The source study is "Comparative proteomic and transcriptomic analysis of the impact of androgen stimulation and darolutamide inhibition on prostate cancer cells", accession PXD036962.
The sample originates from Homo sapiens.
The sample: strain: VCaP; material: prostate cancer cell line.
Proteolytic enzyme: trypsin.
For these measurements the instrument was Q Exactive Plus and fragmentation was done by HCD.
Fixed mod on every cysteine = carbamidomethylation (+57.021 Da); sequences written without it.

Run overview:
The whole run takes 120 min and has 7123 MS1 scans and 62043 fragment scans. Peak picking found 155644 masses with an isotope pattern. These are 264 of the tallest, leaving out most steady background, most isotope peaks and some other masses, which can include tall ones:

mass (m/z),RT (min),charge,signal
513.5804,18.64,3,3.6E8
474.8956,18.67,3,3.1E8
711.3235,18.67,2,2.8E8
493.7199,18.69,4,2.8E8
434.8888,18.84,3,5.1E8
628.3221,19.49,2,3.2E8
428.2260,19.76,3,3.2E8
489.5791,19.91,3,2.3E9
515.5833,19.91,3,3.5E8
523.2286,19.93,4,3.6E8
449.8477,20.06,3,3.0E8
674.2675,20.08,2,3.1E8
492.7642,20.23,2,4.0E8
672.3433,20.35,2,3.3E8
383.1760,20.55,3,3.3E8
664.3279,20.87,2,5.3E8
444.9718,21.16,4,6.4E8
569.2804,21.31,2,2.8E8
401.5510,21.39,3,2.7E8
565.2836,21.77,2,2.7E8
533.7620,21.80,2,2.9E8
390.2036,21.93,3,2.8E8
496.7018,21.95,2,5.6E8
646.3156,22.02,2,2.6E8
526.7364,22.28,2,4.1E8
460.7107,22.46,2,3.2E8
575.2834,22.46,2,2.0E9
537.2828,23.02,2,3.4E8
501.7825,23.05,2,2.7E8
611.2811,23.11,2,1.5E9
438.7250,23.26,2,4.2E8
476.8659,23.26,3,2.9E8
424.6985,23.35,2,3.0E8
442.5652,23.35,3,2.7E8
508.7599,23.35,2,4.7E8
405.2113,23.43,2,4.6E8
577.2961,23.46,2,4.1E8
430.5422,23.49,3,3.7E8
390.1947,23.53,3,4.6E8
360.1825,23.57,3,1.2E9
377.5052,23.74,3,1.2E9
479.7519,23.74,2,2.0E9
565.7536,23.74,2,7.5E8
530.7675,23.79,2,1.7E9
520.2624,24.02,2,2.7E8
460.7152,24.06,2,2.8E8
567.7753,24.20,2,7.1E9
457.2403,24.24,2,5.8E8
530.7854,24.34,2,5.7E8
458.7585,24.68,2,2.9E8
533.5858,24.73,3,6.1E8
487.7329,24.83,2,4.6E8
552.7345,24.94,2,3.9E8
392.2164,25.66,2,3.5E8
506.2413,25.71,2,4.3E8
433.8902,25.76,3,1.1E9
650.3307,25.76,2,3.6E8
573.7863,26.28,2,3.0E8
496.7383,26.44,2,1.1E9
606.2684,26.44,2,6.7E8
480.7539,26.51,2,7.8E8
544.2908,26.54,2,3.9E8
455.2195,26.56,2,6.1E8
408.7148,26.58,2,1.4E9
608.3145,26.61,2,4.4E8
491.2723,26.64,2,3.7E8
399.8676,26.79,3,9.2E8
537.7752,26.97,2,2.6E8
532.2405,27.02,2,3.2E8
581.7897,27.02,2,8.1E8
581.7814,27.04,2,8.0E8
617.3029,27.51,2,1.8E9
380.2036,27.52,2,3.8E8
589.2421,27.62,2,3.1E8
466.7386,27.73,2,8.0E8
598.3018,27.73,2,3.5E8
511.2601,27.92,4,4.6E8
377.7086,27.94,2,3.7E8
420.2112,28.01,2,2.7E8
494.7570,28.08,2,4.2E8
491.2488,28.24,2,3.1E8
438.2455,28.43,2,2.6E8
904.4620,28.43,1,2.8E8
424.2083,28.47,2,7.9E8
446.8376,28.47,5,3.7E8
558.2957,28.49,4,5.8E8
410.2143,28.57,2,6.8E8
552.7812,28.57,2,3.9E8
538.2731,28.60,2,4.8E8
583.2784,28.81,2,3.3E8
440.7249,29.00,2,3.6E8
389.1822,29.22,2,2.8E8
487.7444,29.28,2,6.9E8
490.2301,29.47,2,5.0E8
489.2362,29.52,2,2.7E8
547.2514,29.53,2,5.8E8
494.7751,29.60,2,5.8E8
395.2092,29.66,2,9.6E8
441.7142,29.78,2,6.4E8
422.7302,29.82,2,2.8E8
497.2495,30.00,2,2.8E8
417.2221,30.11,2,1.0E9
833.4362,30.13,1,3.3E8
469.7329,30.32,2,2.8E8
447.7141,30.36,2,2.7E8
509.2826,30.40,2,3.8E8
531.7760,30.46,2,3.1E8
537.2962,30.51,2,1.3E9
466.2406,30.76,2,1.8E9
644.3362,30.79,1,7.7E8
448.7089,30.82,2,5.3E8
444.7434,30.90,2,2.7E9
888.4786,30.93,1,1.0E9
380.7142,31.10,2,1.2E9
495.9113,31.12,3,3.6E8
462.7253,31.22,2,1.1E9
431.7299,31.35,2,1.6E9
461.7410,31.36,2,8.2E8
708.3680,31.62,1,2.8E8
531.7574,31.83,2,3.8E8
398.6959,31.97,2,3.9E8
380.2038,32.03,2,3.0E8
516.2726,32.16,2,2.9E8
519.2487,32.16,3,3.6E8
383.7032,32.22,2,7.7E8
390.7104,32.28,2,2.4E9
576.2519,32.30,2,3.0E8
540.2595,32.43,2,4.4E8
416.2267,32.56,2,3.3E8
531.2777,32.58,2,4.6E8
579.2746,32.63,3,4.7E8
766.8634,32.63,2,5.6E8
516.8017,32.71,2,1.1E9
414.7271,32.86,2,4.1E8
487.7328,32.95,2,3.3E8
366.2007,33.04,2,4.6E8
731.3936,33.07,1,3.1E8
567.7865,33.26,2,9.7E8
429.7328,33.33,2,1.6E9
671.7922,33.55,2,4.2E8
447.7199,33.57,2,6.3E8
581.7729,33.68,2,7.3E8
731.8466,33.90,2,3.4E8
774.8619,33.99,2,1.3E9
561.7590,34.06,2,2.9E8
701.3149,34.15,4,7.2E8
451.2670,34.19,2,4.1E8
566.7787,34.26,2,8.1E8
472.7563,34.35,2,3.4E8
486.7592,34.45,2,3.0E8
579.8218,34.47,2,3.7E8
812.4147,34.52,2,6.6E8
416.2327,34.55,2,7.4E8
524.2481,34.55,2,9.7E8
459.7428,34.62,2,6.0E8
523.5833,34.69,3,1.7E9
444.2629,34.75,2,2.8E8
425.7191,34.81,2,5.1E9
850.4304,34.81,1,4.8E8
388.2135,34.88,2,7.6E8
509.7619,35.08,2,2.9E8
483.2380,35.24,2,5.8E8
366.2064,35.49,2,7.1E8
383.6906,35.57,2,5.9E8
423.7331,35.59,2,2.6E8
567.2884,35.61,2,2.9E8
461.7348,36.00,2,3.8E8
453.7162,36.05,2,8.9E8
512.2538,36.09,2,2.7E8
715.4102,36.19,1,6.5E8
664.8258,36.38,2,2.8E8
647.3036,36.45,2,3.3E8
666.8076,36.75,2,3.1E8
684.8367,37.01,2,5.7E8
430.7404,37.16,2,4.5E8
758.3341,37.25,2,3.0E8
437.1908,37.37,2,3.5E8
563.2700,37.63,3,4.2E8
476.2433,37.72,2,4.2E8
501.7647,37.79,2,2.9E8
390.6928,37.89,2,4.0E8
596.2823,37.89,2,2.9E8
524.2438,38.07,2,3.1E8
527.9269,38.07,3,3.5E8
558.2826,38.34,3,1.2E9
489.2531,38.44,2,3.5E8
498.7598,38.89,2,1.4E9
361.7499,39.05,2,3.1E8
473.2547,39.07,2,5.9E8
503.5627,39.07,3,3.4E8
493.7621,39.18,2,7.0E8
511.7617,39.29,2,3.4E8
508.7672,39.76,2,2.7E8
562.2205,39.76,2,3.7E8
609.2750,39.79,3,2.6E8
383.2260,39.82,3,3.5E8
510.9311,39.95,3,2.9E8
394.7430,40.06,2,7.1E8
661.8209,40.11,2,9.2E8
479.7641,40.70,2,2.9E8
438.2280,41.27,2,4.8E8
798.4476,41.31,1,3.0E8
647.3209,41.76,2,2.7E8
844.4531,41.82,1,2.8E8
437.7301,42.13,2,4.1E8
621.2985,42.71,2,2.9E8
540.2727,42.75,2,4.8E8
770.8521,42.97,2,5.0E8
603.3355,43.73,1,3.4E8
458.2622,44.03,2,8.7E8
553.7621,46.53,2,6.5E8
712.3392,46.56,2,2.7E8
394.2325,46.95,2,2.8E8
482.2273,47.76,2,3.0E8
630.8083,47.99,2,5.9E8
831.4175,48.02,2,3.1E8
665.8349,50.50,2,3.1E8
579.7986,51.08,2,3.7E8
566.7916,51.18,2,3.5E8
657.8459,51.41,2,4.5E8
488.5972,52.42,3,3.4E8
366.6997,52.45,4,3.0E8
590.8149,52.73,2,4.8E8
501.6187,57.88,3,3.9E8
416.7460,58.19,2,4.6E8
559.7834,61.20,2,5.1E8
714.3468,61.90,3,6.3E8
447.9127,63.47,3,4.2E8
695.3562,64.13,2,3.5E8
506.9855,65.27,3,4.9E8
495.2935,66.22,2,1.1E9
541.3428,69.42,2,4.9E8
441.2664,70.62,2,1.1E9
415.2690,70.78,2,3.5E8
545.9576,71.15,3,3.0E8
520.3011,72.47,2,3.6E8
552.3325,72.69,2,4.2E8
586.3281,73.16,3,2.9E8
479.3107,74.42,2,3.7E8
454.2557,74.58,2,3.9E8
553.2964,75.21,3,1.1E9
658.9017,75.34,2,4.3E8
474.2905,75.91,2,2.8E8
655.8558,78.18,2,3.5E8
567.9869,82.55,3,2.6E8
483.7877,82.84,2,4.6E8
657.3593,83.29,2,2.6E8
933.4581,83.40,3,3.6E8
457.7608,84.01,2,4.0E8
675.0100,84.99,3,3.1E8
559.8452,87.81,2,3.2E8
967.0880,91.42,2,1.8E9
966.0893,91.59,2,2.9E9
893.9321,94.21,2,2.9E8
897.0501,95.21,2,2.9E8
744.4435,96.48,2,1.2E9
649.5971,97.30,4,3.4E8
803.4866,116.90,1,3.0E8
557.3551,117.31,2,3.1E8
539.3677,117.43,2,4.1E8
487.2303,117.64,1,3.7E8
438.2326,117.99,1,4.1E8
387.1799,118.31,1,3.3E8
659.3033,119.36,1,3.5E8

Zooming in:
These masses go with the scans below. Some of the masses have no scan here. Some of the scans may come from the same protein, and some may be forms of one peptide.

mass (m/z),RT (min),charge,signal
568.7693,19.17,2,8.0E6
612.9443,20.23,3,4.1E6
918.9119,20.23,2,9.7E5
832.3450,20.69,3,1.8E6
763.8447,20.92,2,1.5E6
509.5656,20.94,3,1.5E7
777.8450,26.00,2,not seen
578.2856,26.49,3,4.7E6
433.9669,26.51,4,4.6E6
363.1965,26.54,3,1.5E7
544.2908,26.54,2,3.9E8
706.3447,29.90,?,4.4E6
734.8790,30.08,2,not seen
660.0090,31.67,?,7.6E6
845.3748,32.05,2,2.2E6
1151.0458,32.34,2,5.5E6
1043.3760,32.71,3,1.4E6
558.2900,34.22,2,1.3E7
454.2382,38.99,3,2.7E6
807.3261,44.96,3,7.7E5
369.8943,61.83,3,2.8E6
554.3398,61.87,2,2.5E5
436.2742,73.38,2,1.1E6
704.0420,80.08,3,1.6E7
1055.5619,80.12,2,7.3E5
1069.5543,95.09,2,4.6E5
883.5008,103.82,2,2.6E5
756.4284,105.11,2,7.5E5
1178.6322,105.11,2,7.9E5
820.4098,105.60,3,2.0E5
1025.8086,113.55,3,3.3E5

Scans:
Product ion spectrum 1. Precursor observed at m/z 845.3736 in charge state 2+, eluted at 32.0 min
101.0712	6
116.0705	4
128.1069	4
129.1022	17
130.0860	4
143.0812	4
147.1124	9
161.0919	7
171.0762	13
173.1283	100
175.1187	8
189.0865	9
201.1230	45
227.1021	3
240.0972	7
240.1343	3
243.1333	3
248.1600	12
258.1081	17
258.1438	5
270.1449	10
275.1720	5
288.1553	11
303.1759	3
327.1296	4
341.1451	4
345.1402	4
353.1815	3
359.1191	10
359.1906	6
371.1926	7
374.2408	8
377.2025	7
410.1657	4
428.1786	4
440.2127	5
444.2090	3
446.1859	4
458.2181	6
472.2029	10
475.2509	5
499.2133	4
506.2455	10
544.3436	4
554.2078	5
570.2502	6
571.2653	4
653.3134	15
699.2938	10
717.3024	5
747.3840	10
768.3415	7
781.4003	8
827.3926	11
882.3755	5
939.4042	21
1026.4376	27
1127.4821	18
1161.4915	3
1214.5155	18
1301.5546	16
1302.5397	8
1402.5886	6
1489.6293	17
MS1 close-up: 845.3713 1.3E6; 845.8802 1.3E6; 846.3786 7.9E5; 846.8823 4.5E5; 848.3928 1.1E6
Fragment annotation: y1-H2O+ (129.1022) | y1-NH3+ (130.0860) | y1+ (147.1124) | int ST-CO (161.0919) | int ST-H2O (171.0762) | a2+ (173.1283) | int ST (189.0865) | b2+ (201.1230) | y2+ (248.1600) | b3-H2O+ (270.1449) | b3+ (288.1553) | y3-H2O+ (359.1906) | b4-H2O+ (371.1926) | y3+ (377.2025) | y4+ (506.2455) | y5+ (653.3134) | y6+ (768.3415) | y7+ (882.3755) | y8+ (939.4042) | y9+ (1026.4376) | y10+ (1127.4821) | y11+ (1214.5155) | y12+ (1301.5546) | y13+ (1402.5886) | y14+ (1489.6293)
Proposed peptides:
- TVSTSSTSGNDFEETK (0.99)

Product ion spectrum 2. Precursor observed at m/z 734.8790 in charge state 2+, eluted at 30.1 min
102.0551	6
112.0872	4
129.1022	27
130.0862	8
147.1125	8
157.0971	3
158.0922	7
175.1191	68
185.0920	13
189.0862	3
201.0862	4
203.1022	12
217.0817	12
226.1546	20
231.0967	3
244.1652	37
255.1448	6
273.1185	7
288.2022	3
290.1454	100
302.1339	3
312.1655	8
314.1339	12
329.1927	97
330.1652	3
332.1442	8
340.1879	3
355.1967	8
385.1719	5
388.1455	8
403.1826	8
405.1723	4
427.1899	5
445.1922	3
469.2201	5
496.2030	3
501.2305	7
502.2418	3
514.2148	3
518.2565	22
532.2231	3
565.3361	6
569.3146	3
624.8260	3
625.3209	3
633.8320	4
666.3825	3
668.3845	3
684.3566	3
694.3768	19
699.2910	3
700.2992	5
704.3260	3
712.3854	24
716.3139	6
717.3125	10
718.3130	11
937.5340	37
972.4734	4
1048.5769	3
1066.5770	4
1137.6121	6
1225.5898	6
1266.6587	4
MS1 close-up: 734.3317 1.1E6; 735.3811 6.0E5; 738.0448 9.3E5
Fragment annotation: immonium E (102.0551) | y1-H2O+ (129.1022) | y1-NH3+ (130.0862) | y1+ (147.1125) | b2-H2O+ (185.0920) | b2+ (203.1022) | y2-H2O+ (226.1546) | y2+ (244.1652) | int TEA (302.1339) | b3-H2O+ (314.1339) | b3+ (332.1442) | int PLE (340.1879) | y3-H2O+ (355.1967) | b4-H2O+ (385.1719) | b4+ (403.1826) | b5-H2O+ (514.2148) | b5+ (532.2231) | int PKPLE (565.3361) | y10++ (569.3146) | y11-H2O++ (624.8260) | y11-NH3++ (625.3209) | y11++ (633.8320) | y12++ (684.3566) | y6-H2O+ (694.3768) | y6+ (712.3854) | y8+ (937.5340) | y9+ (1066.5770) | y10+ (1137.6121) | b11+ (1225.5898) | y11+ (1266.6587)
Proposed peptides:
- TTEAEPKPLEEPK (0.99)

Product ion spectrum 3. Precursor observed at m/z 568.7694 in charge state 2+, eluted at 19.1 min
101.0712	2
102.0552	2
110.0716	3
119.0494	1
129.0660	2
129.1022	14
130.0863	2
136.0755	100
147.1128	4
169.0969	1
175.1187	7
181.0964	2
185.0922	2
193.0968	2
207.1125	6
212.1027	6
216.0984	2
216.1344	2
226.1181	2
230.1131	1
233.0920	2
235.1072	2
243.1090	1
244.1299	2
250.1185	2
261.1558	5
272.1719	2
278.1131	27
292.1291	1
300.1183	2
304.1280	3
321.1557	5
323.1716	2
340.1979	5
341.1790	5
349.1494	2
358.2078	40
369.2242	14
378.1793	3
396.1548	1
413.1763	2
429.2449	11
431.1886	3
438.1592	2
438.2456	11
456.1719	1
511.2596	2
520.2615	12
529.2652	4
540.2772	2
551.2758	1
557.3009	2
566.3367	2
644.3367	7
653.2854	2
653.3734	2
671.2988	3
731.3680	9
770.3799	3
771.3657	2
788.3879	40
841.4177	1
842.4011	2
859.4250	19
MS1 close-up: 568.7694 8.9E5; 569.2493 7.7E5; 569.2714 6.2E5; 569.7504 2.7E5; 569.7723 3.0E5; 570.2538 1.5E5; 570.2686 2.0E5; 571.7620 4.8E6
Fragment annotation: immonium Q (101.0712) | int AG (129.0660) | y1-H2O+ (129.1022) | y1-NH3+ (130.0863) | immonium Y (136.0755) | y1+ (147.1128) | int AP (169.0969) | int YA-CO (207.1125) | int PN (212.1027) | int SQ (216.0984) | int YA (235.1072) | y2-NH3+ (244.1299) | a3+ (250.1185) | y2+ (261.1558) | b3+ (278.1131) | int GYA (292.1291) | a4+ (321.1557) | y3-H2O+ (340.1979) | y3-NH3+ (341.1790) | b4+ (349.1494) | y3+ (358.2078) | y4+ (429.2449) | y5-NH3+ (540.2772) | y5+ (557.3009) | y6+ (644.3367) | y7+ (731.3680) | y8-H2O+ (770.3799) | y8-NH3+ (771.3657) | y8+ (788.3879) | y9-H2O+ (841.4177) | y9-NH3+ (842.4011) | y9+ (859.4250)
Proposed peptides:
- GGYAGSSQAPNK (0.99)

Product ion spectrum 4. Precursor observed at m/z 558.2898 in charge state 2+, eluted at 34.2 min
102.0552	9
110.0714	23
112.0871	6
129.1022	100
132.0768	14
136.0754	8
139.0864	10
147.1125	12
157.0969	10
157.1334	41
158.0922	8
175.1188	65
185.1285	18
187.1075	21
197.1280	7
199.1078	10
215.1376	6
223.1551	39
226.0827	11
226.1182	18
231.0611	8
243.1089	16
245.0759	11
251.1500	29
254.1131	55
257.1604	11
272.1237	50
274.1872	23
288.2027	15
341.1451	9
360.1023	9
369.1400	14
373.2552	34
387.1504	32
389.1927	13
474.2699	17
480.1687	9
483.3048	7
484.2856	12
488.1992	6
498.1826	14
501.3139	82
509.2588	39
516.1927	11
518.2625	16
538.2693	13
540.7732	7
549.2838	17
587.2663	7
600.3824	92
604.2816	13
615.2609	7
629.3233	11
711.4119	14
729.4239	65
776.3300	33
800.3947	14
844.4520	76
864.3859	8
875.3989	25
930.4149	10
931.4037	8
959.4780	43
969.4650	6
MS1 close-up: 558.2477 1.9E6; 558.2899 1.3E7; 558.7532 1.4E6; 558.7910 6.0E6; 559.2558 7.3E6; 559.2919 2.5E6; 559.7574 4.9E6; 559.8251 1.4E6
Fragment annotation: immonium E (102.0552) | immonium R-NH3 (112.0871) | a1+ (129.1022) | b1+ (157.0969) | y1-NH3+ (158.0922) | y1+ (175.1188) | int DD (231.0611) | int DE (245.0759) | b2-H2O+ (254.1131) | y2-NH3+ (257.1604) | b2+ (272.1237) | y2+ (274.1872) | int DDE (360.1023) | b3-H2O+ (369.1400) | y3+ (373.2552) | b3+ (387.1504) | y4-H2O+ (483.3048) | y4-NH3+ (484.2856) | a4+ (488.1992) | b4-H2O+ (498.1826) | y4+ (501.3139) | b4+ (516.1927) | parent-H2O++ (549.2838) | a5+ (587.2663) | y5+ (600.3824) | b5+ (615.2609) | y6-H2O+ (711.4119) | y6+ (729.4239) | y7+ (844.4520) | y8+ (959.4780)
Proposed peptides:
- [+27.9949]-KDDEVQVVR (0.90)

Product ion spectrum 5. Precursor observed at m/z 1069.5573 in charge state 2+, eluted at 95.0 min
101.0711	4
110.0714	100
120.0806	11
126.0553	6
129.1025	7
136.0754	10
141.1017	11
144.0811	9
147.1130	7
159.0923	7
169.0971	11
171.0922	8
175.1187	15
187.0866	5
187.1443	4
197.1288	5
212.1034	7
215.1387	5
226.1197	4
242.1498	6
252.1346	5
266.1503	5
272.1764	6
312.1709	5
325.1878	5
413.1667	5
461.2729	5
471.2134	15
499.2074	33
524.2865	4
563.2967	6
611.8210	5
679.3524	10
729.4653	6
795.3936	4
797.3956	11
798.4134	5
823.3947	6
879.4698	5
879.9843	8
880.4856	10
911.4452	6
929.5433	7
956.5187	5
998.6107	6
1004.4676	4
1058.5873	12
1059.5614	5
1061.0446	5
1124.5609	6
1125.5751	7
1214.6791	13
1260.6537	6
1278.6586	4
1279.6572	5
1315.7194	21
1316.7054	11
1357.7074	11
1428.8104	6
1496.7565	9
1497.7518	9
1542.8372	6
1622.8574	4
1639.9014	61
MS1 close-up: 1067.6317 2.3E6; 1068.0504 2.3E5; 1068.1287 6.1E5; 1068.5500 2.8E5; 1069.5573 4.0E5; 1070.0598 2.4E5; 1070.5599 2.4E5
Fragment annotation: immonium H (110.0714) | immonium F (120.0806) | immonium W (159.0923) | y1+ (175.1187) | a1+ (187.0866) | int IT-CO (187.1443) | int IT-H2O (197.1288) | int PN (212.1034) | int IT (215.1387) | int PNI (325.1878) | a3+ (471.2134) | b3+ (499.2074) | y6+ (729.4653) | a6+ (795.3936) | b6+ (823.3947) | y16-H2O++ (879.9843) | y16-NH3++ (880.4856) | y8+ (929.5433) | y9+ (1058.5873) | parent-NH3++ (1061.0446) | y11+ (1214.6791) | y12+ (1315.7194) | y13+ (1428.8104) | y14+ (1542.8372) | y15-NH3+ (1622.8574) | y15+ (1639.9014)
Proposed peptides:
- [+27.9949]-WFHPNITGVEAENLLLTR (0.80)
- anything else (0.20)

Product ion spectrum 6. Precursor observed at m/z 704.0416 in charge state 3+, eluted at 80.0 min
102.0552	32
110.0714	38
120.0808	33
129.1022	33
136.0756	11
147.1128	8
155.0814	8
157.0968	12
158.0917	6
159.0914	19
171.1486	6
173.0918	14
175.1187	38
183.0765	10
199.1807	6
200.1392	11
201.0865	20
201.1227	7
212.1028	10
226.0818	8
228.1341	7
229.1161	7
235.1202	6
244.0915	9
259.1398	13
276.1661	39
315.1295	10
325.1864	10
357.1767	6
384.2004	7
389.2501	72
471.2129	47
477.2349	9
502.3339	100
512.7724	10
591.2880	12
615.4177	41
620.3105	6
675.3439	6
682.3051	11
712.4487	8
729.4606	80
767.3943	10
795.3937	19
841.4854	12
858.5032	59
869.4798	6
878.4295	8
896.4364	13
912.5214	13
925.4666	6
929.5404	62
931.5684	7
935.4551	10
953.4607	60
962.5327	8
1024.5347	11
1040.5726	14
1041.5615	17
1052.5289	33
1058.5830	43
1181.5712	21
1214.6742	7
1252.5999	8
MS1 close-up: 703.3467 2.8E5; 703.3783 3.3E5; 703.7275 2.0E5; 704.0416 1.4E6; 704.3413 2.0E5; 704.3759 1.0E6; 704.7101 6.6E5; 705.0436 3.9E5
Fragment annotation: immonium E (102.0552) | immonium H (110.0714) | immonium F (120.0808) | int GV-CO (129.1022) | int GV (157.0968) | y1-NH3+ (158.0917) | immonium W (159.0914) | int EA-CO (173.0918) | y1+ (175.1187) | int EA-H2O (183.0765) | int NI-CO (200.1392) | int EA (201.0865) | int VE-CO (201.1227) | int PN (212.1028) | int EN-H2O (226.0818) | int NI (228.1341) | int VE (229.1161) | int HP (235.1202) | int EN (244.0915) | y2-NH3+ (259.1398) | y2+ (276.1661) | int AEN (315.1295) | int PNI (325.1864) | int ENL (357.1767) | y3+ (389.2501) | b3+ (471.2129) | b8++ (477.2349) | y4+ (502.3339) | b10++ (591.2880) | y5+ (615.4177) | b5+ (682.3051) | y6+ (729.4606) | a6+ (767.3943) | b6+ (795.3937) | y7+ (858.5032) | b7-H2O+ (878.4295) | b7+ (896.4364) | y8-NH3+ (912.5214) | a8+ (925.4666) | y8+ (929.5404) | b8-H2O+ (935.4551) | b8+ (953.4607) | a9+ (1024.5347) | y9-H2O+ (1040.5726) | y9-NH3+ (1041.5615) | b9+ (1052.5289) | y9+ (1058.5830) | b10+ (1181.5712) | y11+ (1214.6742) | b11+ (1252.5999)
Proposed peptides:
- WFHPNITGVEAENLLLTR (0.99)

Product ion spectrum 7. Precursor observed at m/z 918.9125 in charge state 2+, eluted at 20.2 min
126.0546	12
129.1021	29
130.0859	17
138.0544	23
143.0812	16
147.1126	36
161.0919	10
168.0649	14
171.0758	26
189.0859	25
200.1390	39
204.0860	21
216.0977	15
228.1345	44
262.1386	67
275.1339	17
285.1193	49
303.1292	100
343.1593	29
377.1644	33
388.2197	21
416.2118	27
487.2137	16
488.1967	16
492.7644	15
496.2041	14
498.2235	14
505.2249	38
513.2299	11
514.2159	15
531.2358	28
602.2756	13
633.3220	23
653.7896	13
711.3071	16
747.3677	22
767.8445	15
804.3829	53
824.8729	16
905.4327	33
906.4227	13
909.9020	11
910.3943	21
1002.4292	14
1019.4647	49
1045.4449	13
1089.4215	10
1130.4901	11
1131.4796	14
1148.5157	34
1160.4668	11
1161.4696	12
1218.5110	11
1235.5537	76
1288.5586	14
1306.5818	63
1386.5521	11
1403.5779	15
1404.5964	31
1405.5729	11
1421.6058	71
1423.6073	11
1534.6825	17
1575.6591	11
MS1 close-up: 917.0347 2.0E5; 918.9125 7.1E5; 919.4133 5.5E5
Fragment annotation: y1-H2O+ (129.1021) | y1-NH3+ (130.0859) | y1+ (147.1126) | a2+ (161.0919) | b2-H2O+ (171.0758) | b2+ (189.0859) | int NL-CO (200.1390) | int TN (216.0977) | int NL (228.1345) | y2+ (262.1386) | a3+ (275.1339) | b3-H2O+ (285.1193) | b3+ (303.1292) | int NLD (343.1593) | y3+ (377.1644) | a4+ (388.2197) | b4+ (416.2118) | y4-H2O+ (487.2137) | y4-NH3+ (488.1967) | y4+ (505.2249) | b5-H2O+ (513.2299) | b5-NH3+ (514.2159) | b5+ (531.2358) | b6+ (602.2756) | y5+ (633.3220) | y12++ (653.7896) | y13++ (711.3071) | y6+ (747.3677) | y14++ (767.8445) | y7+ (804.3829) | y15++ (824.8729) | y8+ (905.4327) | parent-H2O++ (909.9020) | parent-NH3++ (910.3943) | y9-NH3+ (1002.4292) | y9+ (1019.4647) | y10-H2O+ (1130.4901) | y10-NH3+ (1131.4796) | y10+ (1148.5157) | y11-NH3+ (1218.5110) | y11+ (1235.5537) | y12-H2O+ (1288.5586) | y12+ (1306.5818) | y13-H2O+ (1403.5779) | y13-NH3+ (1404.5964) | y13+ (1421.6058) | y14+ (1534.6825) | b15+ (1575.6591)
Proposed peptides:
- STNLDASENTGNKQDDK (0.99)

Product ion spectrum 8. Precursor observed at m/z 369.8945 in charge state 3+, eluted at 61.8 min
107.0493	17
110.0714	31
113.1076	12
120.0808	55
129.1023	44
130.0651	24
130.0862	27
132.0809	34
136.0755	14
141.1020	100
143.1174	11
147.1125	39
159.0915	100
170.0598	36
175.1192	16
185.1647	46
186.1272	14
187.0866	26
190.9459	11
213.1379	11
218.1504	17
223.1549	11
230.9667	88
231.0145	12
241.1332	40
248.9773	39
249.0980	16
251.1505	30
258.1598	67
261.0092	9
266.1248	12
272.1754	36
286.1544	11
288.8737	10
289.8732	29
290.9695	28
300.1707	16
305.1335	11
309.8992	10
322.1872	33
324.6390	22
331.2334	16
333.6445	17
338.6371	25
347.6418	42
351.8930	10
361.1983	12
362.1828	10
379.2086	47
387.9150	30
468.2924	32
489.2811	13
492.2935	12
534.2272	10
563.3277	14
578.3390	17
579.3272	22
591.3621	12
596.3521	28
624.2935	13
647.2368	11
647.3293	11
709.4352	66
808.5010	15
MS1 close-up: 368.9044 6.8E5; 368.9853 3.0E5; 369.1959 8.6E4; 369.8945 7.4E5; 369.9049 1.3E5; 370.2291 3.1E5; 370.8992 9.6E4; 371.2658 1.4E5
Fragment annotation: immonium H (110.0714) | y1-H2O+ (129.1023) | y1-NH3+ (130.0862) | y1+ (147.1125) | immonium W (159.0915) | y2+ (218.1504) | a2+ (272.1754) | b2+ (300.1707) | int HLA (322.1872) | y3+ (331.2334) | int LQH (379.2086) | y4+ (468.2924) | y8-NH3++ (489.2811) | int LQHL (492.2935) | y5-NH3+ (579.3272) | y5+ (596.3521) | y6+ (709.4352) | y7+ (808.5010)
Proposed peptides:
- IWVLQHLAK (0.98)

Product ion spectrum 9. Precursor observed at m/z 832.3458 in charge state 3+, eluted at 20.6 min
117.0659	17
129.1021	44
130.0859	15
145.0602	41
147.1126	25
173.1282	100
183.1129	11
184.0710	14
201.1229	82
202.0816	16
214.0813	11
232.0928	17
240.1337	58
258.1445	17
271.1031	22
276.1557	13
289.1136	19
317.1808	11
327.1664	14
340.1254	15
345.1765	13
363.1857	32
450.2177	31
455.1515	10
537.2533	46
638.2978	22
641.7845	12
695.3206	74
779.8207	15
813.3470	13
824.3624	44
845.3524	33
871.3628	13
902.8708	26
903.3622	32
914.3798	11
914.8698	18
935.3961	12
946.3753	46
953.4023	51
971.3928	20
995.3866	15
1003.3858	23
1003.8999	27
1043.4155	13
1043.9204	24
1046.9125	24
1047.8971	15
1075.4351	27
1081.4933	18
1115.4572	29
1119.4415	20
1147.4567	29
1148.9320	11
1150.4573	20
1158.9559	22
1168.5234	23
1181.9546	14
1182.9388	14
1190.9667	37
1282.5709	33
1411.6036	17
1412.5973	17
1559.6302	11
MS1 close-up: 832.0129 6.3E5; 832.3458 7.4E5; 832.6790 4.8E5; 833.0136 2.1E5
Fragment annotation: int SG-CO (117.0659) | y1-H2O+ (129.1021) | y1-NH3+ (130.0859) | int SG (145.0602) | y1+ (147.1126) | a2+ (173.1282) | b2-H2O+ (183.1129) | int SN-H2O (184.0710) | b2+ (201.1229) | int SN (202.0816) | int SGS-H2O (214.0813) | int SGS (232.0928) | b3-H2O+ (240.1337) | b3+ (258.1445) | int SNS-H2O (271.1031) | y2+ (276.1557) | int SNS (289.1136) | a4+ (317.1808) | b4-H2O+ (327.1664) | b4+ (345.1765) | y3+ (363.1857) | y4+ (450.2177) | y5+ (537.2533) | y6+ (638.2978) | y12++ (641.7845) | y7+ (695.3206) | y14++ (779.8207) | y15-CH4SO++ (813.3470) | y8+ (824.3624) | y15++ (845.3524) | y16++ (902.8708) | y17-CH4SO++ (914.3798) | y9-H2O+ (935.3961) | y17++ (946.3753) | y9+ (953.4023) | y18-CH4SO++ (971.3928) | y18++ (1003.3858) | y19++ (1046.9125) | y20++ (1075.4351) | y10+ (1081.4933) | y22-CH4SO++ (1115.4572) | y22++ (1147.4567) | y11+ (1168.5234) | y23-H2O++ (1181.9546) | y23++ (1190.9667) | y12+ (1282.5709) | y13+ (1411.6036) | y13+ 13C (1412.5973)
Proposed peptides:
- ISGSGSNSDMM[+15.9949]ENSKEEGTSSSEK isolated at M+1 (0.70)
- ISGSGSNSDM[+15.9949]MENSKEEGTSSSEK isolated at M+1 (0.30)
The doubt is over which residue is modified.

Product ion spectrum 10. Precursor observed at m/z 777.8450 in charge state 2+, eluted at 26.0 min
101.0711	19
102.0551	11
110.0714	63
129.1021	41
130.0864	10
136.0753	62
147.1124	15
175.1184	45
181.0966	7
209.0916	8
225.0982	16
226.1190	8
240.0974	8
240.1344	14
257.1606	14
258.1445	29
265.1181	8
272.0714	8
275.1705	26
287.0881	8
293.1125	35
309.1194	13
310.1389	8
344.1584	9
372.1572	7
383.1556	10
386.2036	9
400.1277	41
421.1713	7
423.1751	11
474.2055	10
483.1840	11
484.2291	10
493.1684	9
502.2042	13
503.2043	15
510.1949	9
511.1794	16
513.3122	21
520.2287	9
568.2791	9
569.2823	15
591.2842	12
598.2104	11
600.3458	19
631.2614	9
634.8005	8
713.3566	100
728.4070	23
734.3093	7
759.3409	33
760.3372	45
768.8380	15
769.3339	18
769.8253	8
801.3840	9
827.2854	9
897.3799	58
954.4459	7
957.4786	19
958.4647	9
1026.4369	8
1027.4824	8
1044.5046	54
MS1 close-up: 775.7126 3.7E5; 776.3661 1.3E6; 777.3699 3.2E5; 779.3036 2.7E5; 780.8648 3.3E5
Fragment annotation: immonium Q (101.0711) | immonium E (102.0551) | immonium H (110.0714) | y1+ (175.1184) | b2+ (287.0881) | a4+ (483.1840) | b4-H2O+ (493.1684) | b4+ (511.1794) | y4+ (513.3122) | y10++ (591.2842) | b5+ (598.2104) | y5+ (600.3458) | y11++ (634.8005) | y6+ (728.4070) | parent-H2O++ (768.8380) | parent-NH3++ (769.3339) | b7+ (827.2854) | y8+ (957.4786) | y9-NH3+ (1027.4824) | y9+ (1044.5046)
Proposed peptides:
- [+27.9949]-EESHSNDQSPQIR (0.80)
- anything else (0.20)

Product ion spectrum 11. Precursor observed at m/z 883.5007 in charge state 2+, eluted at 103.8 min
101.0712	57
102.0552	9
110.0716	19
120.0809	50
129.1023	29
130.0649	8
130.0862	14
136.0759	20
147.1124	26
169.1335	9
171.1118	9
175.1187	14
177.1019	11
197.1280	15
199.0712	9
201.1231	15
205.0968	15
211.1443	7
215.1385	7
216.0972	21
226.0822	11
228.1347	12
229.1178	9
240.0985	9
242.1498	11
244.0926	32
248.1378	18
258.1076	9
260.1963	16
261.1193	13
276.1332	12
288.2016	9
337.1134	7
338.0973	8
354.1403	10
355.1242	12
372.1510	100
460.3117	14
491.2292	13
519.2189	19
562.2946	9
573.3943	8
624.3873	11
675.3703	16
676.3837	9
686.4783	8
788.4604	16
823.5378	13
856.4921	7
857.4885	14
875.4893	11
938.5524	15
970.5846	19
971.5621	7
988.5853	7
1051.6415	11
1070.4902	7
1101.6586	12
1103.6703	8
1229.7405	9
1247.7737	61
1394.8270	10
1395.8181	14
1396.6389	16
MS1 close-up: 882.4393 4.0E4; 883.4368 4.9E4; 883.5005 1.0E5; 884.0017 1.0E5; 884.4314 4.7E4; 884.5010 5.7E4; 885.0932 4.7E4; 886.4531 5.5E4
Fragment annotation: immonium Q (101.0712) | immonium E (102.0552) | immonium H (110.0716) | immonium F (120.0809) | y1-H2O+ (129.1023) | y1-NH3+ (130.0862) | y1+ (147.1124) | int PV-CO (169.1335) | int PV (197.1280) | int LS (201.1231) | a2+ (216.0972) | b2-H2O+ (226.0822) | int LD (229.1178) | int EQ-H2O (240.0985) | b2+ (244.0926) | int QF-CO (248.1378) | int EQ (258.1076) | y2+ (260.1963) | int QF (276.1332) | b3-H2O+ (354.1403) | b3-NH3+ (355.1242) | b3+ (372.1510) | y4+ (460.3117) | b4+ (519.2189) | int PVLDH (562.2946) | y5+ (573.3943) | y11++ (624.3873) | y6+ (686.4783) | y7+ (823.5378) | y9+ (1051.6415) | y11+ (1247.7737) | y12+ (1394.8270)
Proposed peptides:
- NEQFPVLDHLLSIIK (0.99)

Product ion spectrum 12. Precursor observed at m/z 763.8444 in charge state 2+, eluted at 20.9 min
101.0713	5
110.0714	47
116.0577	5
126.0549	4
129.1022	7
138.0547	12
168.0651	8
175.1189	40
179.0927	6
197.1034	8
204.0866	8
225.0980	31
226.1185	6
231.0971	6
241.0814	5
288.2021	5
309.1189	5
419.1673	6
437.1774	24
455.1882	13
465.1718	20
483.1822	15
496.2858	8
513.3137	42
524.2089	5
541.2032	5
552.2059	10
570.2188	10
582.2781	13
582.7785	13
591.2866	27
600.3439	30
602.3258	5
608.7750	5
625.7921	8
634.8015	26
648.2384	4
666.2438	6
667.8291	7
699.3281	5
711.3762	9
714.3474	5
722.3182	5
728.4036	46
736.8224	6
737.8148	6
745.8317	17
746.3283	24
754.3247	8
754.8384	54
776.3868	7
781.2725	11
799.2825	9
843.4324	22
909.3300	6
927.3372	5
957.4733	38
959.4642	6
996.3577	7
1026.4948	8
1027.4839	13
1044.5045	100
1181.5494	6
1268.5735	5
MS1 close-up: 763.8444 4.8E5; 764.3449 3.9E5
Fragment annotation: immonium Q (101.0713) | immonium H (110.0714) | y1+ (175.1189) | int SH-CO (197.1034) | int SH (225.0980) | int PQ (226.1185) | a2+ (231.0971) | b2-H2O+ (241.0814) | y2+ (288.2021) | a4+ (455.1882) | b4-H2O+ (465.1718) | b4+ (483.1822) | y4-NH3+ (496.2858) | y4+ (513.3137) | b5-H2O+ (552.2059) | b5+ (570.2188) | y10-H2O++ (582.2781) | y10-NH3++ (582.7785) | y10++ (591.2866) | y5+ (600.3439) | y11-H2O++ (625.7921) | y11++ (634.8015) | b6-H2O+ (666.2438) | y12++ (699.3281) | y6-NH3+ (711.3762) | y6+ (728.4036) | parent-H2O++ (754.8384) | b7-H2O+ (781.2725) | b7+ (799.2825) | y7+ (843.4324) | b8-H2O+ (909.3300) | b8+ (927.3372) | y8+ (957.4733) | b9-H2O+ (996.3577) | y9-H2O+ (1026.4948) | y9-NH3+ (1027.4839) | y9+ (1044.5045)
Proposed peptides:
- EESHSNDQSPQIR (0.99)

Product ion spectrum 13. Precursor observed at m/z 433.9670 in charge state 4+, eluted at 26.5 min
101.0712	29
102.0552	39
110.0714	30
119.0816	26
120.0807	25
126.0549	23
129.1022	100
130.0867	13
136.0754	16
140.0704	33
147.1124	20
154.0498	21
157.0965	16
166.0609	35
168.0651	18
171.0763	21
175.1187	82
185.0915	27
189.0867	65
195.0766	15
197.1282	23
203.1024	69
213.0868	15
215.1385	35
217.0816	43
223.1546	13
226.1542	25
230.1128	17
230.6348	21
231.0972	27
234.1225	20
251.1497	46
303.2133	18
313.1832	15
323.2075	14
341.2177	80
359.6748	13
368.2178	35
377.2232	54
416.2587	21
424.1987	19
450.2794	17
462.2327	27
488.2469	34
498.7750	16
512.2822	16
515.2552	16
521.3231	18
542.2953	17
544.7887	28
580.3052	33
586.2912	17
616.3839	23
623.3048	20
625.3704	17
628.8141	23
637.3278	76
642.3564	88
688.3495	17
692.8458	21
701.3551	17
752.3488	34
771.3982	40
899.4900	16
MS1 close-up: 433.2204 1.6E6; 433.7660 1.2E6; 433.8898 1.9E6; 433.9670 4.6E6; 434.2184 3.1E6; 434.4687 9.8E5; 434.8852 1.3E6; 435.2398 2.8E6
Fragment annotation: immonium Q (101.0712) | immonium E (102.0552) | y1+ (175.1187) | a2+ (203.1024) | b2-H2O+ (213.0868) | y3++ (230.6348) | b2+ (231.0972) | y5++ (359.6748) | y6++ (424.1987) | y7++ (488.2469) | y8++ (544.7887) | y9++ (580.3052) | y10-NH3++ (628.8141) | y10++ (637.3278) | y11-NH3++ (692.8458) | y11++ (701.3551)
Proposed peptides:
- TETQNALKEEEERR (0.99)
Likely interfering peptide: SESPKEPEQLR (3+, m/z 433.89): b2+ (217.0816) | y3+ (416.2587) | y5+ (642.3564) | y6+ (771.3982) | y7+ (899.4900)

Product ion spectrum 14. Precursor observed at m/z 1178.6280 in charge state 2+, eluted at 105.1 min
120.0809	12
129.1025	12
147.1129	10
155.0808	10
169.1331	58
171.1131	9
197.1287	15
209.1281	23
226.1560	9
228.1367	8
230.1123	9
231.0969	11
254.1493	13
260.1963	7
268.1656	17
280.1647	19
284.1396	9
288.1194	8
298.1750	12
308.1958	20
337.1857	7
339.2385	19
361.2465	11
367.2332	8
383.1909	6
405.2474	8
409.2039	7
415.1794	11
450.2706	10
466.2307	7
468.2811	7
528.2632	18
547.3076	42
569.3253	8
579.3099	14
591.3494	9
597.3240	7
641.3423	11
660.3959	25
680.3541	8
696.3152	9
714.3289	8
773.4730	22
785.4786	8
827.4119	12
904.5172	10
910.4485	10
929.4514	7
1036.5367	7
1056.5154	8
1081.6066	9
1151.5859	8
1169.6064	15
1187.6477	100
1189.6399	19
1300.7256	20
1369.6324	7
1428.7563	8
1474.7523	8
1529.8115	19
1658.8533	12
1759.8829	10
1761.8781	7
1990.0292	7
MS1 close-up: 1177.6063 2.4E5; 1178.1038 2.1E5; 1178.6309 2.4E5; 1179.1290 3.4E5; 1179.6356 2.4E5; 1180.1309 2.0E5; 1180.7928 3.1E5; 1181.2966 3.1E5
Fragment annotation: y1-H2O+ (129.1025) | y1+ (147.1129) | int GP (155.0808) | int PV-CO (169.1331) | b2+ (171.1131) | int PV (197.1287) | int TQ (230.1123) | int TE (231.0969) | int GPV (254.1493) | y2+ (260.1963) | b3+ (268.1656) | int PVT-H2O (280.1647) | int PW (284.1396) | int GET (288.1194) | int PVT (298.1750) | a4+ (339.2385) | y3+ (361.2465) | b4+ (367.2332) | int PWM (415.1794) | b5-H2O+ (450.2706) | b5+ (468.2811) | int LPWM (528.2632) | y5+ (547.3076) | a6+ (569.3253) | b6-H2O+ (579.3099) | b6+ (597.3240) | int PWMLI (641.3423) | y6+ (660.3959) | b7-H2O+ (680.3541) | y7+ (773.4730) | b8+ (827.4119) | y8+ (904.5172) | b9-H2O+ (910.4485) | y18-NH3++ (1036.5367) | b10+ (1056.5154) | b11-H2O+ (1151.5859) | b11+ (1169.6064) | y10+ (1187.6477) | y11+ (1300.7256) | y17+ (1990.0292)
Proposed peptides:
- LGPVTETETQLPWMLIGETLK (0.99)

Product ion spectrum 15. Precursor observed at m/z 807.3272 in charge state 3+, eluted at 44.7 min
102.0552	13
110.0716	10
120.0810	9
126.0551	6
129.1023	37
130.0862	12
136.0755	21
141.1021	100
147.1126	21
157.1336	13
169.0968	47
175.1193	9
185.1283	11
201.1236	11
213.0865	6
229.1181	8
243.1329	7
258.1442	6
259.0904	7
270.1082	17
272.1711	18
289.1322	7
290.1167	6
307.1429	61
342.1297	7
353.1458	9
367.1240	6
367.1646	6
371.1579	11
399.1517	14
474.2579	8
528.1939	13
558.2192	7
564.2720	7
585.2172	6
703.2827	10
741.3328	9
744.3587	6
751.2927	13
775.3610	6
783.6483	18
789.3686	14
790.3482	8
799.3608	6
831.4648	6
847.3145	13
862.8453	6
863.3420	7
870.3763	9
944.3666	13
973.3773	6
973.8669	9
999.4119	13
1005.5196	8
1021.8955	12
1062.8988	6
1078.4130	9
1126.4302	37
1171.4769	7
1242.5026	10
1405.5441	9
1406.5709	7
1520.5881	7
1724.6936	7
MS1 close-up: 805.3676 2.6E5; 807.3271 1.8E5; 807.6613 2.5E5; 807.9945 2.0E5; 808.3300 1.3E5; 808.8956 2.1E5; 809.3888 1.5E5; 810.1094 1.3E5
Fragment annotation: immonium E (102.0552) | immonium F (120.0810) | y1-H2O+ (129.1023) | y1-NH3+ (130.0862) | immonium Y (136.0755) | a2+ (141.1021) | y1+ (147.1126) | b2+ (169.0968) | int EE (259.0904) | int PGD (270.1082) | y2-H2O+ (289.1322) | y2-NH3+ (290.1167) | y2+ (307.1429) | int PGDE (399.1517) | int PGDEE (528.1939) | int PGDEEG (585.2172) | y10++ (703.2827) | y5+ (741.3328) | y18+++ (751.2927) | y19+++ (783.6483) | y13++ (862.8453) | y13++ 13C (863.3420) | y6+ (870.3763) | y7+ (999.4119) | y18++ (1126.4302) | y9+ (1242.5026) | y11+ (1520.5881) | y13+ (1724.6936)
Proposed peptides:
- APPGDEEGFDYNEEERYDCK (0.99)

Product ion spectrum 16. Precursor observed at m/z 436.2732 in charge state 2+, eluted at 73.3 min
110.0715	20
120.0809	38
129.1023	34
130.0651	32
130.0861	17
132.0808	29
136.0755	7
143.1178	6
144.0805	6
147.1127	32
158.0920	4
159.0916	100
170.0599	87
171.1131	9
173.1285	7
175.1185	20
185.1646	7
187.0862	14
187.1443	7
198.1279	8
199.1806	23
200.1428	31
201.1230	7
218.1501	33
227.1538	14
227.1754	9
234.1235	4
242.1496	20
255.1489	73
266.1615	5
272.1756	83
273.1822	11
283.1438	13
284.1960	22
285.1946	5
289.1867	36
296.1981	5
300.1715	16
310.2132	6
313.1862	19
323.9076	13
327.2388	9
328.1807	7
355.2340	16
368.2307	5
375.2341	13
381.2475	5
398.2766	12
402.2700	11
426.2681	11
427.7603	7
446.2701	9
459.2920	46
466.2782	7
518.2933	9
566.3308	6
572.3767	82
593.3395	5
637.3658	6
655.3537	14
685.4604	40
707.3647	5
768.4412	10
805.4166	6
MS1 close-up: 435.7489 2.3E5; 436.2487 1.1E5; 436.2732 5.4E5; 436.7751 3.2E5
Fragment annotation: y1-H2O+ (129.1023) | y1-NH3+ (130.0861) | y1+ (147.1127) | immonium W (159.0916) | y2-NH3+ (201.1230) | y2+ (218.1501) | int GLA (242.1496) | a2+ (272.1756) | int LLG (284.1960) | y3+ (289.1867) | b2+ (300.1715) | int GLAA (313.1862) | int LGLA (355.2340) | y4+ (402.2700) | parent-NH3++ (427.7603) | y5+ (459.2920) | y6+ (572.3767) | y7+ (685.4604)
Proposed peptides:
- WLLGLAAK (0.99)
Likely interfering peptide: KHPEVDVLINFASLR (4+, m/z 435.25): y1+ (175.1185) | b2+ (266.1615) | y3+ (375.2341) | y4+ (446.2701) | y5+ (593.3395) | b7+ (805.4166)

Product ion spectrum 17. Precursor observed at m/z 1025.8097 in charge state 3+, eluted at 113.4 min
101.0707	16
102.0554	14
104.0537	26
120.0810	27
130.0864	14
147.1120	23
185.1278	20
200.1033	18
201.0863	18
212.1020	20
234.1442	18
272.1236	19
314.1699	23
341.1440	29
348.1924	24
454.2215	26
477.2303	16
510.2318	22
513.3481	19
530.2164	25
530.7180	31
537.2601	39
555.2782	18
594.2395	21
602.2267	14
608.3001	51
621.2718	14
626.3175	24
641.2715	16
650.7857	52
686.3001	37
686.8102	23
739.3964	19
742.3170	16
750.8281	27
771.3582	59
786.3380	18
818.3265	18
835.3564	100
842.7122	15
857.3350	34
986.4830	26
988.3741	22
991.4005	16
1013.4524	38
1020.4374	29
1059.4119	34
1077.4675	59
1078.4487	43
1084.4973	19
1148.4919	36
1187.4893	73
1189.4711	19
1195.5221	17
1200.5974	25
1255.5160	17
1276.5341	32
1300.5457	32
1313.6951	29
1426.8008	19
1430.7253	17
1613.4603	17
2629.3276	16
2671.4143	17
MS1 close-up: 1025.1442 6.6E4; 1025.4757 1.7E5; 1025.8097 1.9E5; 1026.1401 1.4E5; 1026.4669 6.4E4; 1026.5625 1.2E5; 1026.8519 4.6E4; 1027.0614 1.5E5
Fragment annotation: immonium Q (101.0707) | immonium E (102.0554) | immonium M (104.0537) | y1-NH3+ (130.0864) | y1+ (147.1120) | int IA (185.1278) | int AQ (200.1033) | int AE (201.0863) | int NP (212.1020) | y2+ (234.1442) | int AEA (272.1236) | int IAE (314.1699) | y4+ (477.2303) | b5+ (510.2318) | b10++ (530.2164) | y10-NH3++ (530.7180) | b11++ (594.2395) | b6+ (641.2715) | b12++ (650.7857) | b13++ (686.3001) | y13-NH3++ (686.8102) | b14-NH3++ (742.3170) | b14++ (750.8281) | y7-CH4SO+ (771.3582) | b15++ (786.3380) | y7-NH3+ (818.3265) | y7+ (835.3564) | b8+ (857.3350) | b9+ (988.3741) | y10-CH4SO+ (1013.4524) | y9+ (1020.4374) | b10+ (1059.4119) | y10+ (1077.4675) | y11-CH4SO+ (1084.4973) | y11+ (1148.4919) | b11+ (1187.4893) | y12+ (1276.5341) | b12+ (1300.5457)
Proposed peptides:
- HSADVMSEMAQIAEALLQAGANPNM[+15.9949]QDSK isolated at M+2 (0.99)

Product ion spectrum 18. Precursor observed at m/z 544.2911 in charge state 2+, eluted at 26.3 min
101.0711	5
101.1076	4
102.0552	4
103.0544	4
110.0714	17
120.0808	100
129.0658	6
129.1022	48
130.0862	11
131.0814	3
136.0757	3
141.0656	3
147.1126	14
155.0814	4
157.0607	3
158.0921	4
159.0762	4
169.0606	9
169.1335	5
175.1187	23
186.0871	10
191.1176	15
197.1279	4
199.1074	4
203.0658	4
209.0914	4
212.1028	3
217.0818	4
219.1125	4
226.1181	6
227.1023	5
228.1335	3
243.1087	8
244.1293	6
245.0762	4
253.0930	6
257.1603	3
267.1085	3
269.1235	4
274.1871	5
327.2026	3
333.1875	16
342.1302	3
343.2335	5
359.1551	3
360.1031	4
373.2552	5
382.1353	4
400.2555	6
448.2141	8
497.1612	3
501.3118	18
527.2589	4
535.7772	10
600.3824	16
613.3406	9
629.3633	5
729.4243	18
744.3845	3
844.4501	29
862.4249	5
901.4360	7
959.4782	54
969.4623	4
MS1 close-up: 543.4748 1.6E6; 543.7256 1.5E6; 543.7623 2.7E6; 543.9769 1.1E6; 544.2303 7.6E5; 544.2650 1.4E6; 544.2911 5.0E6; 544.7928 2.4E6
Against scan 4, the neutral mass is about 28.00 Da lighter. Recurring here: that scan's y1+, y2+, y3+, y4+, y5+, y6+, y7+ and y8+. Shifted by that mass: that scan's b2+ to 244.1293, b3+ to 359.1551.
Fragment annotation: immonium Q (101.0711) | a1+ (101.1076) | immonium E (102.0552) | y1-NH3+ (158.0921) | y1+ (175.1187) | b2-H2O+ (226.1181) | b2-NH3+ (227.1023) | b2+ (244.1293) | y2-NH3+ (257.1603) | y2+ (274.1871) | int VQV (327.2026) | b3-NH3+ (342.1302) | b3+ (359.1551) | int DDE (360.1031) | y3+ (373.2552) | y4+ (501.3118) | parent-NH3++ (535.7772) | y5+ (600.3824) | y6+ (729.4243) | y7+ (844.4501) | y8+ (959.4782)
Proposed peptides:
- KDDEVQVVR (0.99)

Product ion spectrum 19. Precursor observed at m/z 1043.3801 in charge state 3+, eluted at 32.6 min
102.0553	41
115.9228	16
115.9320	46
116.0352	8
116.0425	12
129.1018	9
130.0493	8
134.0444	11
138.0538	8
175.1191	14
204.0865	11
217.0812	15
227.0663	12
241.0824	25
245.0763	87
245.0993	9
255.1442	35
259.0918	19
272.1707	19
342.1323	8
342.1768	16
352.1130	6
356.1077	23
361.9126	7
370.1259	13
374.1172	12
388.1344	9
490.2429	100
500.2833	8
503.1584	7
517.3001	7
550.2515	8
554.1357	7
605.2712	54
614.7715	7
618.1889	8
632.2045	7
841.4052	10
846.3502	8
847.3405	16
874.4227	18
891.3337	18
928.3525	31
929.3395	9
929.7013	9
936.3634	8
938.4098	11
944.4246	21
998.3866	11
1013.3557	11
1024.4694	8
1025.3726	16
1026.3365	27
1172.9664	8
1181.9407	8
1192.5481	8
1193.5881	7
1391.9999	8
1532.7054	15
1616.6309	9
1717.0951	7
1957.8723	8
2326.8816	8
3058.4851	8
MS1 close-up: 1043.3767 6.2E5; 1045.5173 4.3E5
Fragment annotation: a1+ (102.0553) | y1+ (175.1191) | b2-H2O+ (241.0824) | y4-NH3++ (245.0993) | b2+ (259.0918) | b3-H2O+ (370.1259) | b3+ (388.1344) | b5+ (632.2045)
Proposed peptides:
- EEEEDDDEDEDEEDDVSEGSEVPESDR (0.60)
- anything else (0.40)

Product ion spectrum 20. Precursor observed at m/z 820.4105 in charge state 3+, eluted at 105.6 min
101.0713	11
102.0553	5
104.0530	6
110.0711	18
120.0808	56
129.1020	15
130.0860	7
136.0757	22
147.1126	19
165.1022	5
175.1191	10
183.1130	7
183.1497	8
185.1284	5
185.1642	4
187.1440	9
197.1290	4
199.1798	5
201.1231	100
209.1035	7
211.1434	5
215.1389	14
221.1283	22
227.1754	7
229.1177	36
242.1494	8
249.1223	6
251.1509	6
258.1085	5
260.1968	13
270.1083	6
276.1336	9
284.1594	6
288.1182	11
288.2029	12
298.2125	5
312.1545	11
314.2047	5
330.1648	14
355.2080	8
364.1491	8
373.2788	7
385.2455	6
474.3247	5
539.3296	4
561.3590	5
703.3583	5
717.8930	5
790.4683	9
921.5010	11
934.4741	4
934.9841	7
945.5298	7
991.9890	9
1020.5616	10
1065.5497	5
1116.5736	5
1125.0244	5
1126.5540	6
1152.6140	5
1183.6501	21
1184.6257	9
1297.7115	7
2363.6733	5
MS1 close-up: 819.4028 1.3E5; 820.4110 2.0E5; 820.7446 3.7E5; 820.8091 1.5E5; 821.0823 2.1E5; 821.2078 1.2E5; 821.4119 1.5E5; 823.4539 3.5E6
Fragment annotation: immonium Q (101.0713) | immonium E (102.0553) | immonium M (104.0530) | immonium H (110.0711) | immonium F (120.0808) | y1-H2O+ (129.1020) | y1-NH3+ (130.0860) | immonium Y (136.0757) | y1+ (147.1126) | y3++ (187.1440) | int LT-H2O (197.1290) | int LL-CO (199.1798) | a2+ (201.1231) | int LT (215.1389) | int TF-CO (221.1283) | int LL (227.1754) | b2+ (229.1177) | int TF (249.1223) | int HL (251.1509) | y2+ (260.1968) | b3-H2O+ (312.1545) | b3+ (330.1648) | int TFD (364.1491) | y3+ (373.2788) | y4+ (474.3247) | y5+ (561.3590) | y7+ (790.4683) | y8+ (921.5010) | y16++ (934.4741) | y16++ 13C (934.9841) | y17++ (991.9890) | y9+ (1020.5616) | y18++ (1065.5497) | y10+ (1183.6501)
Proposed peptides:
- DLTFDGTFEHLYVMTQSTLLK (0.99)

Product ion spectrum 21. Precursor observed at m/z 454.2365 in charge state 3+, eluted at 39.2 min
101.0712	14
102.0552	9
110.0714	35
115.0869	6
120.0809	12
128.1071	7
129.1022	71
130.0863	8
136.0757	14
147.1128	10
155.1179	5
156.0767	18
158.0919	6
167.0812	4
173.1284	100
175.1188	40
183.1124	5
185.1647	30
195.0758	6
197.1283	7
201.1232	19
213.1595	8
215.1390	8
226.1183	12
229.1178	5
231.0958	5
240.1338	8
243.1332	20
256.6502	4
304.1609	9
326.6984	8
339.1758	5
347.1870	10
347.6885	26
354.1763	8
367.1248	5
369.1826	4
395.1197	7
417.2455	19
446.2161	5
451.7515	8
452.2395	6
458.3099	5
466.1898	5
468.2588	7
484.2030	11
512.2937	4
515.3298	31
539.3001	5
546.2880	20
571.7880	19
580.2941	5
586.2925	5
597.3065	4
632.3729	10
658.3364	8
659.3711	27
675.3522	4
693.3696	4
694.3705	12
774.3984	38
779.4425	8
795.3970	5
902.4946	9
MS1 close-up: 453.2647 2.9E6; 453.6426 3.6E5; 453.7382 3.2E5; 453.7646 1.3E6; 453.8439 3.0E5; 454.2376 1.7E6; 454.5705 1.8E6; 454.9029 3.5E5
Fragment annotation: immonium E (102.0552) | y1-NH3+ (158.0919) | a2+ (173.1284) | y1+ (175.1188) | b2-H2O+ (183.1124) | b2+ (201.1232) | y2+ (304.1609) | y3+ (417.2455) | y7++ (451.7515) | y4+ (546.2880) | y9-H2O++ (571.7880) | y5+ (659.3711) | y6+ (774.3984) | y7+ (902.4946)
Proposed peptides:
- TVEEKDLEIER (0.99)

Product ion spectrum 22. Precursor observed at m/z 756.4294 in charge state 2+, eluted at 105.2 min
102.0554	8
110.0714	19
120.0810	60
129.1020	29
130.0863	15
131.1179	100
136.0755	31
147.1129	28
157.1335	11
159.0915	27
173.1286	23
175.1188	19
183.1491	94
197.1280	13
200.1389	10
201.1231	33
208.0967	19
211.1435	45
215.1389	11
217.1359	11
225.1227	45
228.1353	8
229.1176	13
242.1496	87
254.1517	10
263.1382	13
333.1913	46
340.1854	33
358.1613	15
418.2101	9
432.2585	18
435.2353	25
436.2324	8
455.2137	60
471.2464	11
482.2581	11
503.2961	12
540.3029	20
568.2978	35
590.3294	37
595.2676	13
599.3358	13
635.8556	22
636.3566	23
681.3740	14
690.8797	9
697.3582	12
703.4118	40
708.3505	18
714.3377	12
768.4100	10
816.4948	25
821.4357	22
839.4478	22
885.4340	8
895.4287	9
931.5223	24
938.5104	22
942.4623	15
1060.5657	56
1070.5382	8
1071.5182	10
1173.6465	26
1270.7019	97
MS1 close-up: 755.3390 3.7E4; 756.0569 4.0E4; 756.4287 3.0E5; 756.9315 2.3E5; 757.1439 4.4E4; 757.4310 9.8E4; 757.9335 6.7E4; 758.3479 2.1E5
Fragment annotation: immonium E (102.0554) | y1-H2O+ (129.1020) | y1-NH3+ (130.0863) | y1+ (147.1129) | immonium W (159.0915) | b2-NH3+ (225.1227) | b2+ (242.1496) | y2+ (333.1913) | int PLE (340.1854) | int LED (358.1613) | y3+ (432.2585) | int PLED (455.2137) | int LEDI (471.2464) | y4+ (503.2961) | int PLEDI (568.2978) | y5+ (590.3294) | y11++ (635.8556) | y11++ 13C (636.3566) | y12-H2O++ (690.8797) | y6+ (703.4118) | y7+ (816.4948) | y8+ (931.5223) | y9+ (1060.5657) | y10+ (1173.6465) | y11+ (1270.7019)
Proposed peptides:
- IQPLEDIISAVWK (0.99)

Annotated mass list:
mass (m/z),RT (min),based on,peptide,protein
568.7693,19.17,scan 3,GGYAGSSQAPNK,UBAP2
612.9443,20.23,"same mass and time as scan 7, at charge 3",STNLDASENTGNKQDDK,AHCTF1
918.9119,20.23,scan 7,STNLDASENTGNKQDDK,AHCTF1
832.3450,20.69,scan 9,ISGSGSNSDMM[+15.9949]ENSKEEGTSSSEK isolated at M+1 (site uncertain),ATRX
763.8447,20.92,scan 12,EESHSNDQSPQIR,EML4
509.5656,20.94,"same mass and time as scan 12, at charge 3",EESHSNDQSPQIR,EML4
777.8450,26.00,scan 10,[+27.9949]-EESHSNDQSPQIR (uncertain),"EML4, if the peptide is right"
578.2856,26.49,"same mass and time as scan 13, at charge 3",TETQNALKEEEERR,ATRX
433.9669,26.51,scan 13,TETQNALKEEEERR,ATRX
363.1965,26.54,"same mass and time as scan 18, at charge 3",KDDEVQVVR,RPL26 (or a close relative)
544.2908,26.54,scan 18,KDDEVQVVR,RPL26 (or a close relative)
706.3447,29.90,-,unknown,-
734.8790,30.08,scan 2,TTEAEPKPLEEPK,RBM15B
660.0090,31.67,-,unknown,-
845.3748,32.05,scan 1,TVSTSSTSGNDFEETK,SHROOM3
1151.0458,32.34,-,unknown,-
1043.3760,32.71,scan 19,EEEEDDDEDEDEEDDVSEGSEVPESDR (uncertain),-
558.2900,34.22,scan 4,[+27.9949]-KDDEVQVVR,RPL26 (or a close relative)
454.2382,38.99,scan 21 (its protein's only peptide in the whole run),TVEEKDLEIER,KIF22 (rests on one peptide)
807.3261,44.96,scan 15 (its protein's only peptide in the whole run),APPGDEEGFDYNEEERYDCK,CBLL1 (rests on one peptide)
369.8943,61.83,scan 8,IWVLQHLAK,PTAR1
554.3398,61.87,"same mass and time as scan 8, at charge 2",IWVLQHLAK,PTAR1
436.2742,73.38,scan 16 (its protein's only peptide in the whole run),WLLGLAAK,ZSWIM8 (rests on one peptide)
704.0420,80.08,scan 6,WFHPNITGVEAENLLLTR,PTPN11
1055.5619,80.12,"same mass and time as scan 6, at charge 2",WFHPNITGVEAENLLLTR,PTPN11
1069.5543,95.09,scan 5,[+27.9949]-WFHPNITGVEAENLLLTR (uncertain),"PTPN11, if the peptide is right"
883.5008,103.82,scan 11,NEQFPVLDHLLSIIK,UTP20
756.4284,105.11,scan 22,IQPLEDIISAVWK,ATRX
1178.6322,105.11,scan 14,LGPVTETETQLPWMLIGETLK,UTP20
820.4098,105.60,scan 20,DLTFDGTFEHLYVMTQSTLLK,PLXNB1
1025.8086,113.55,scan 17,HSADVMSEMAQIAEALLQAGANPNM[+15.9949]QDSK isolated at M+2,ANKFY1

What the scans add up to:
- Scans 9, 13 and 22: 3 peptides of Transcriptional regulator ATRX (ATRX, P46100). These scans cover residues 47-70, 1491-1504 and 2347-2359 of its 2492 residues.
- Scans 11 and 14: 2 peptides of Small subunit processome component 20 homolog (UTP20, O75691). These scans cover residues 254-274 and 491-505 of its 2785 residues.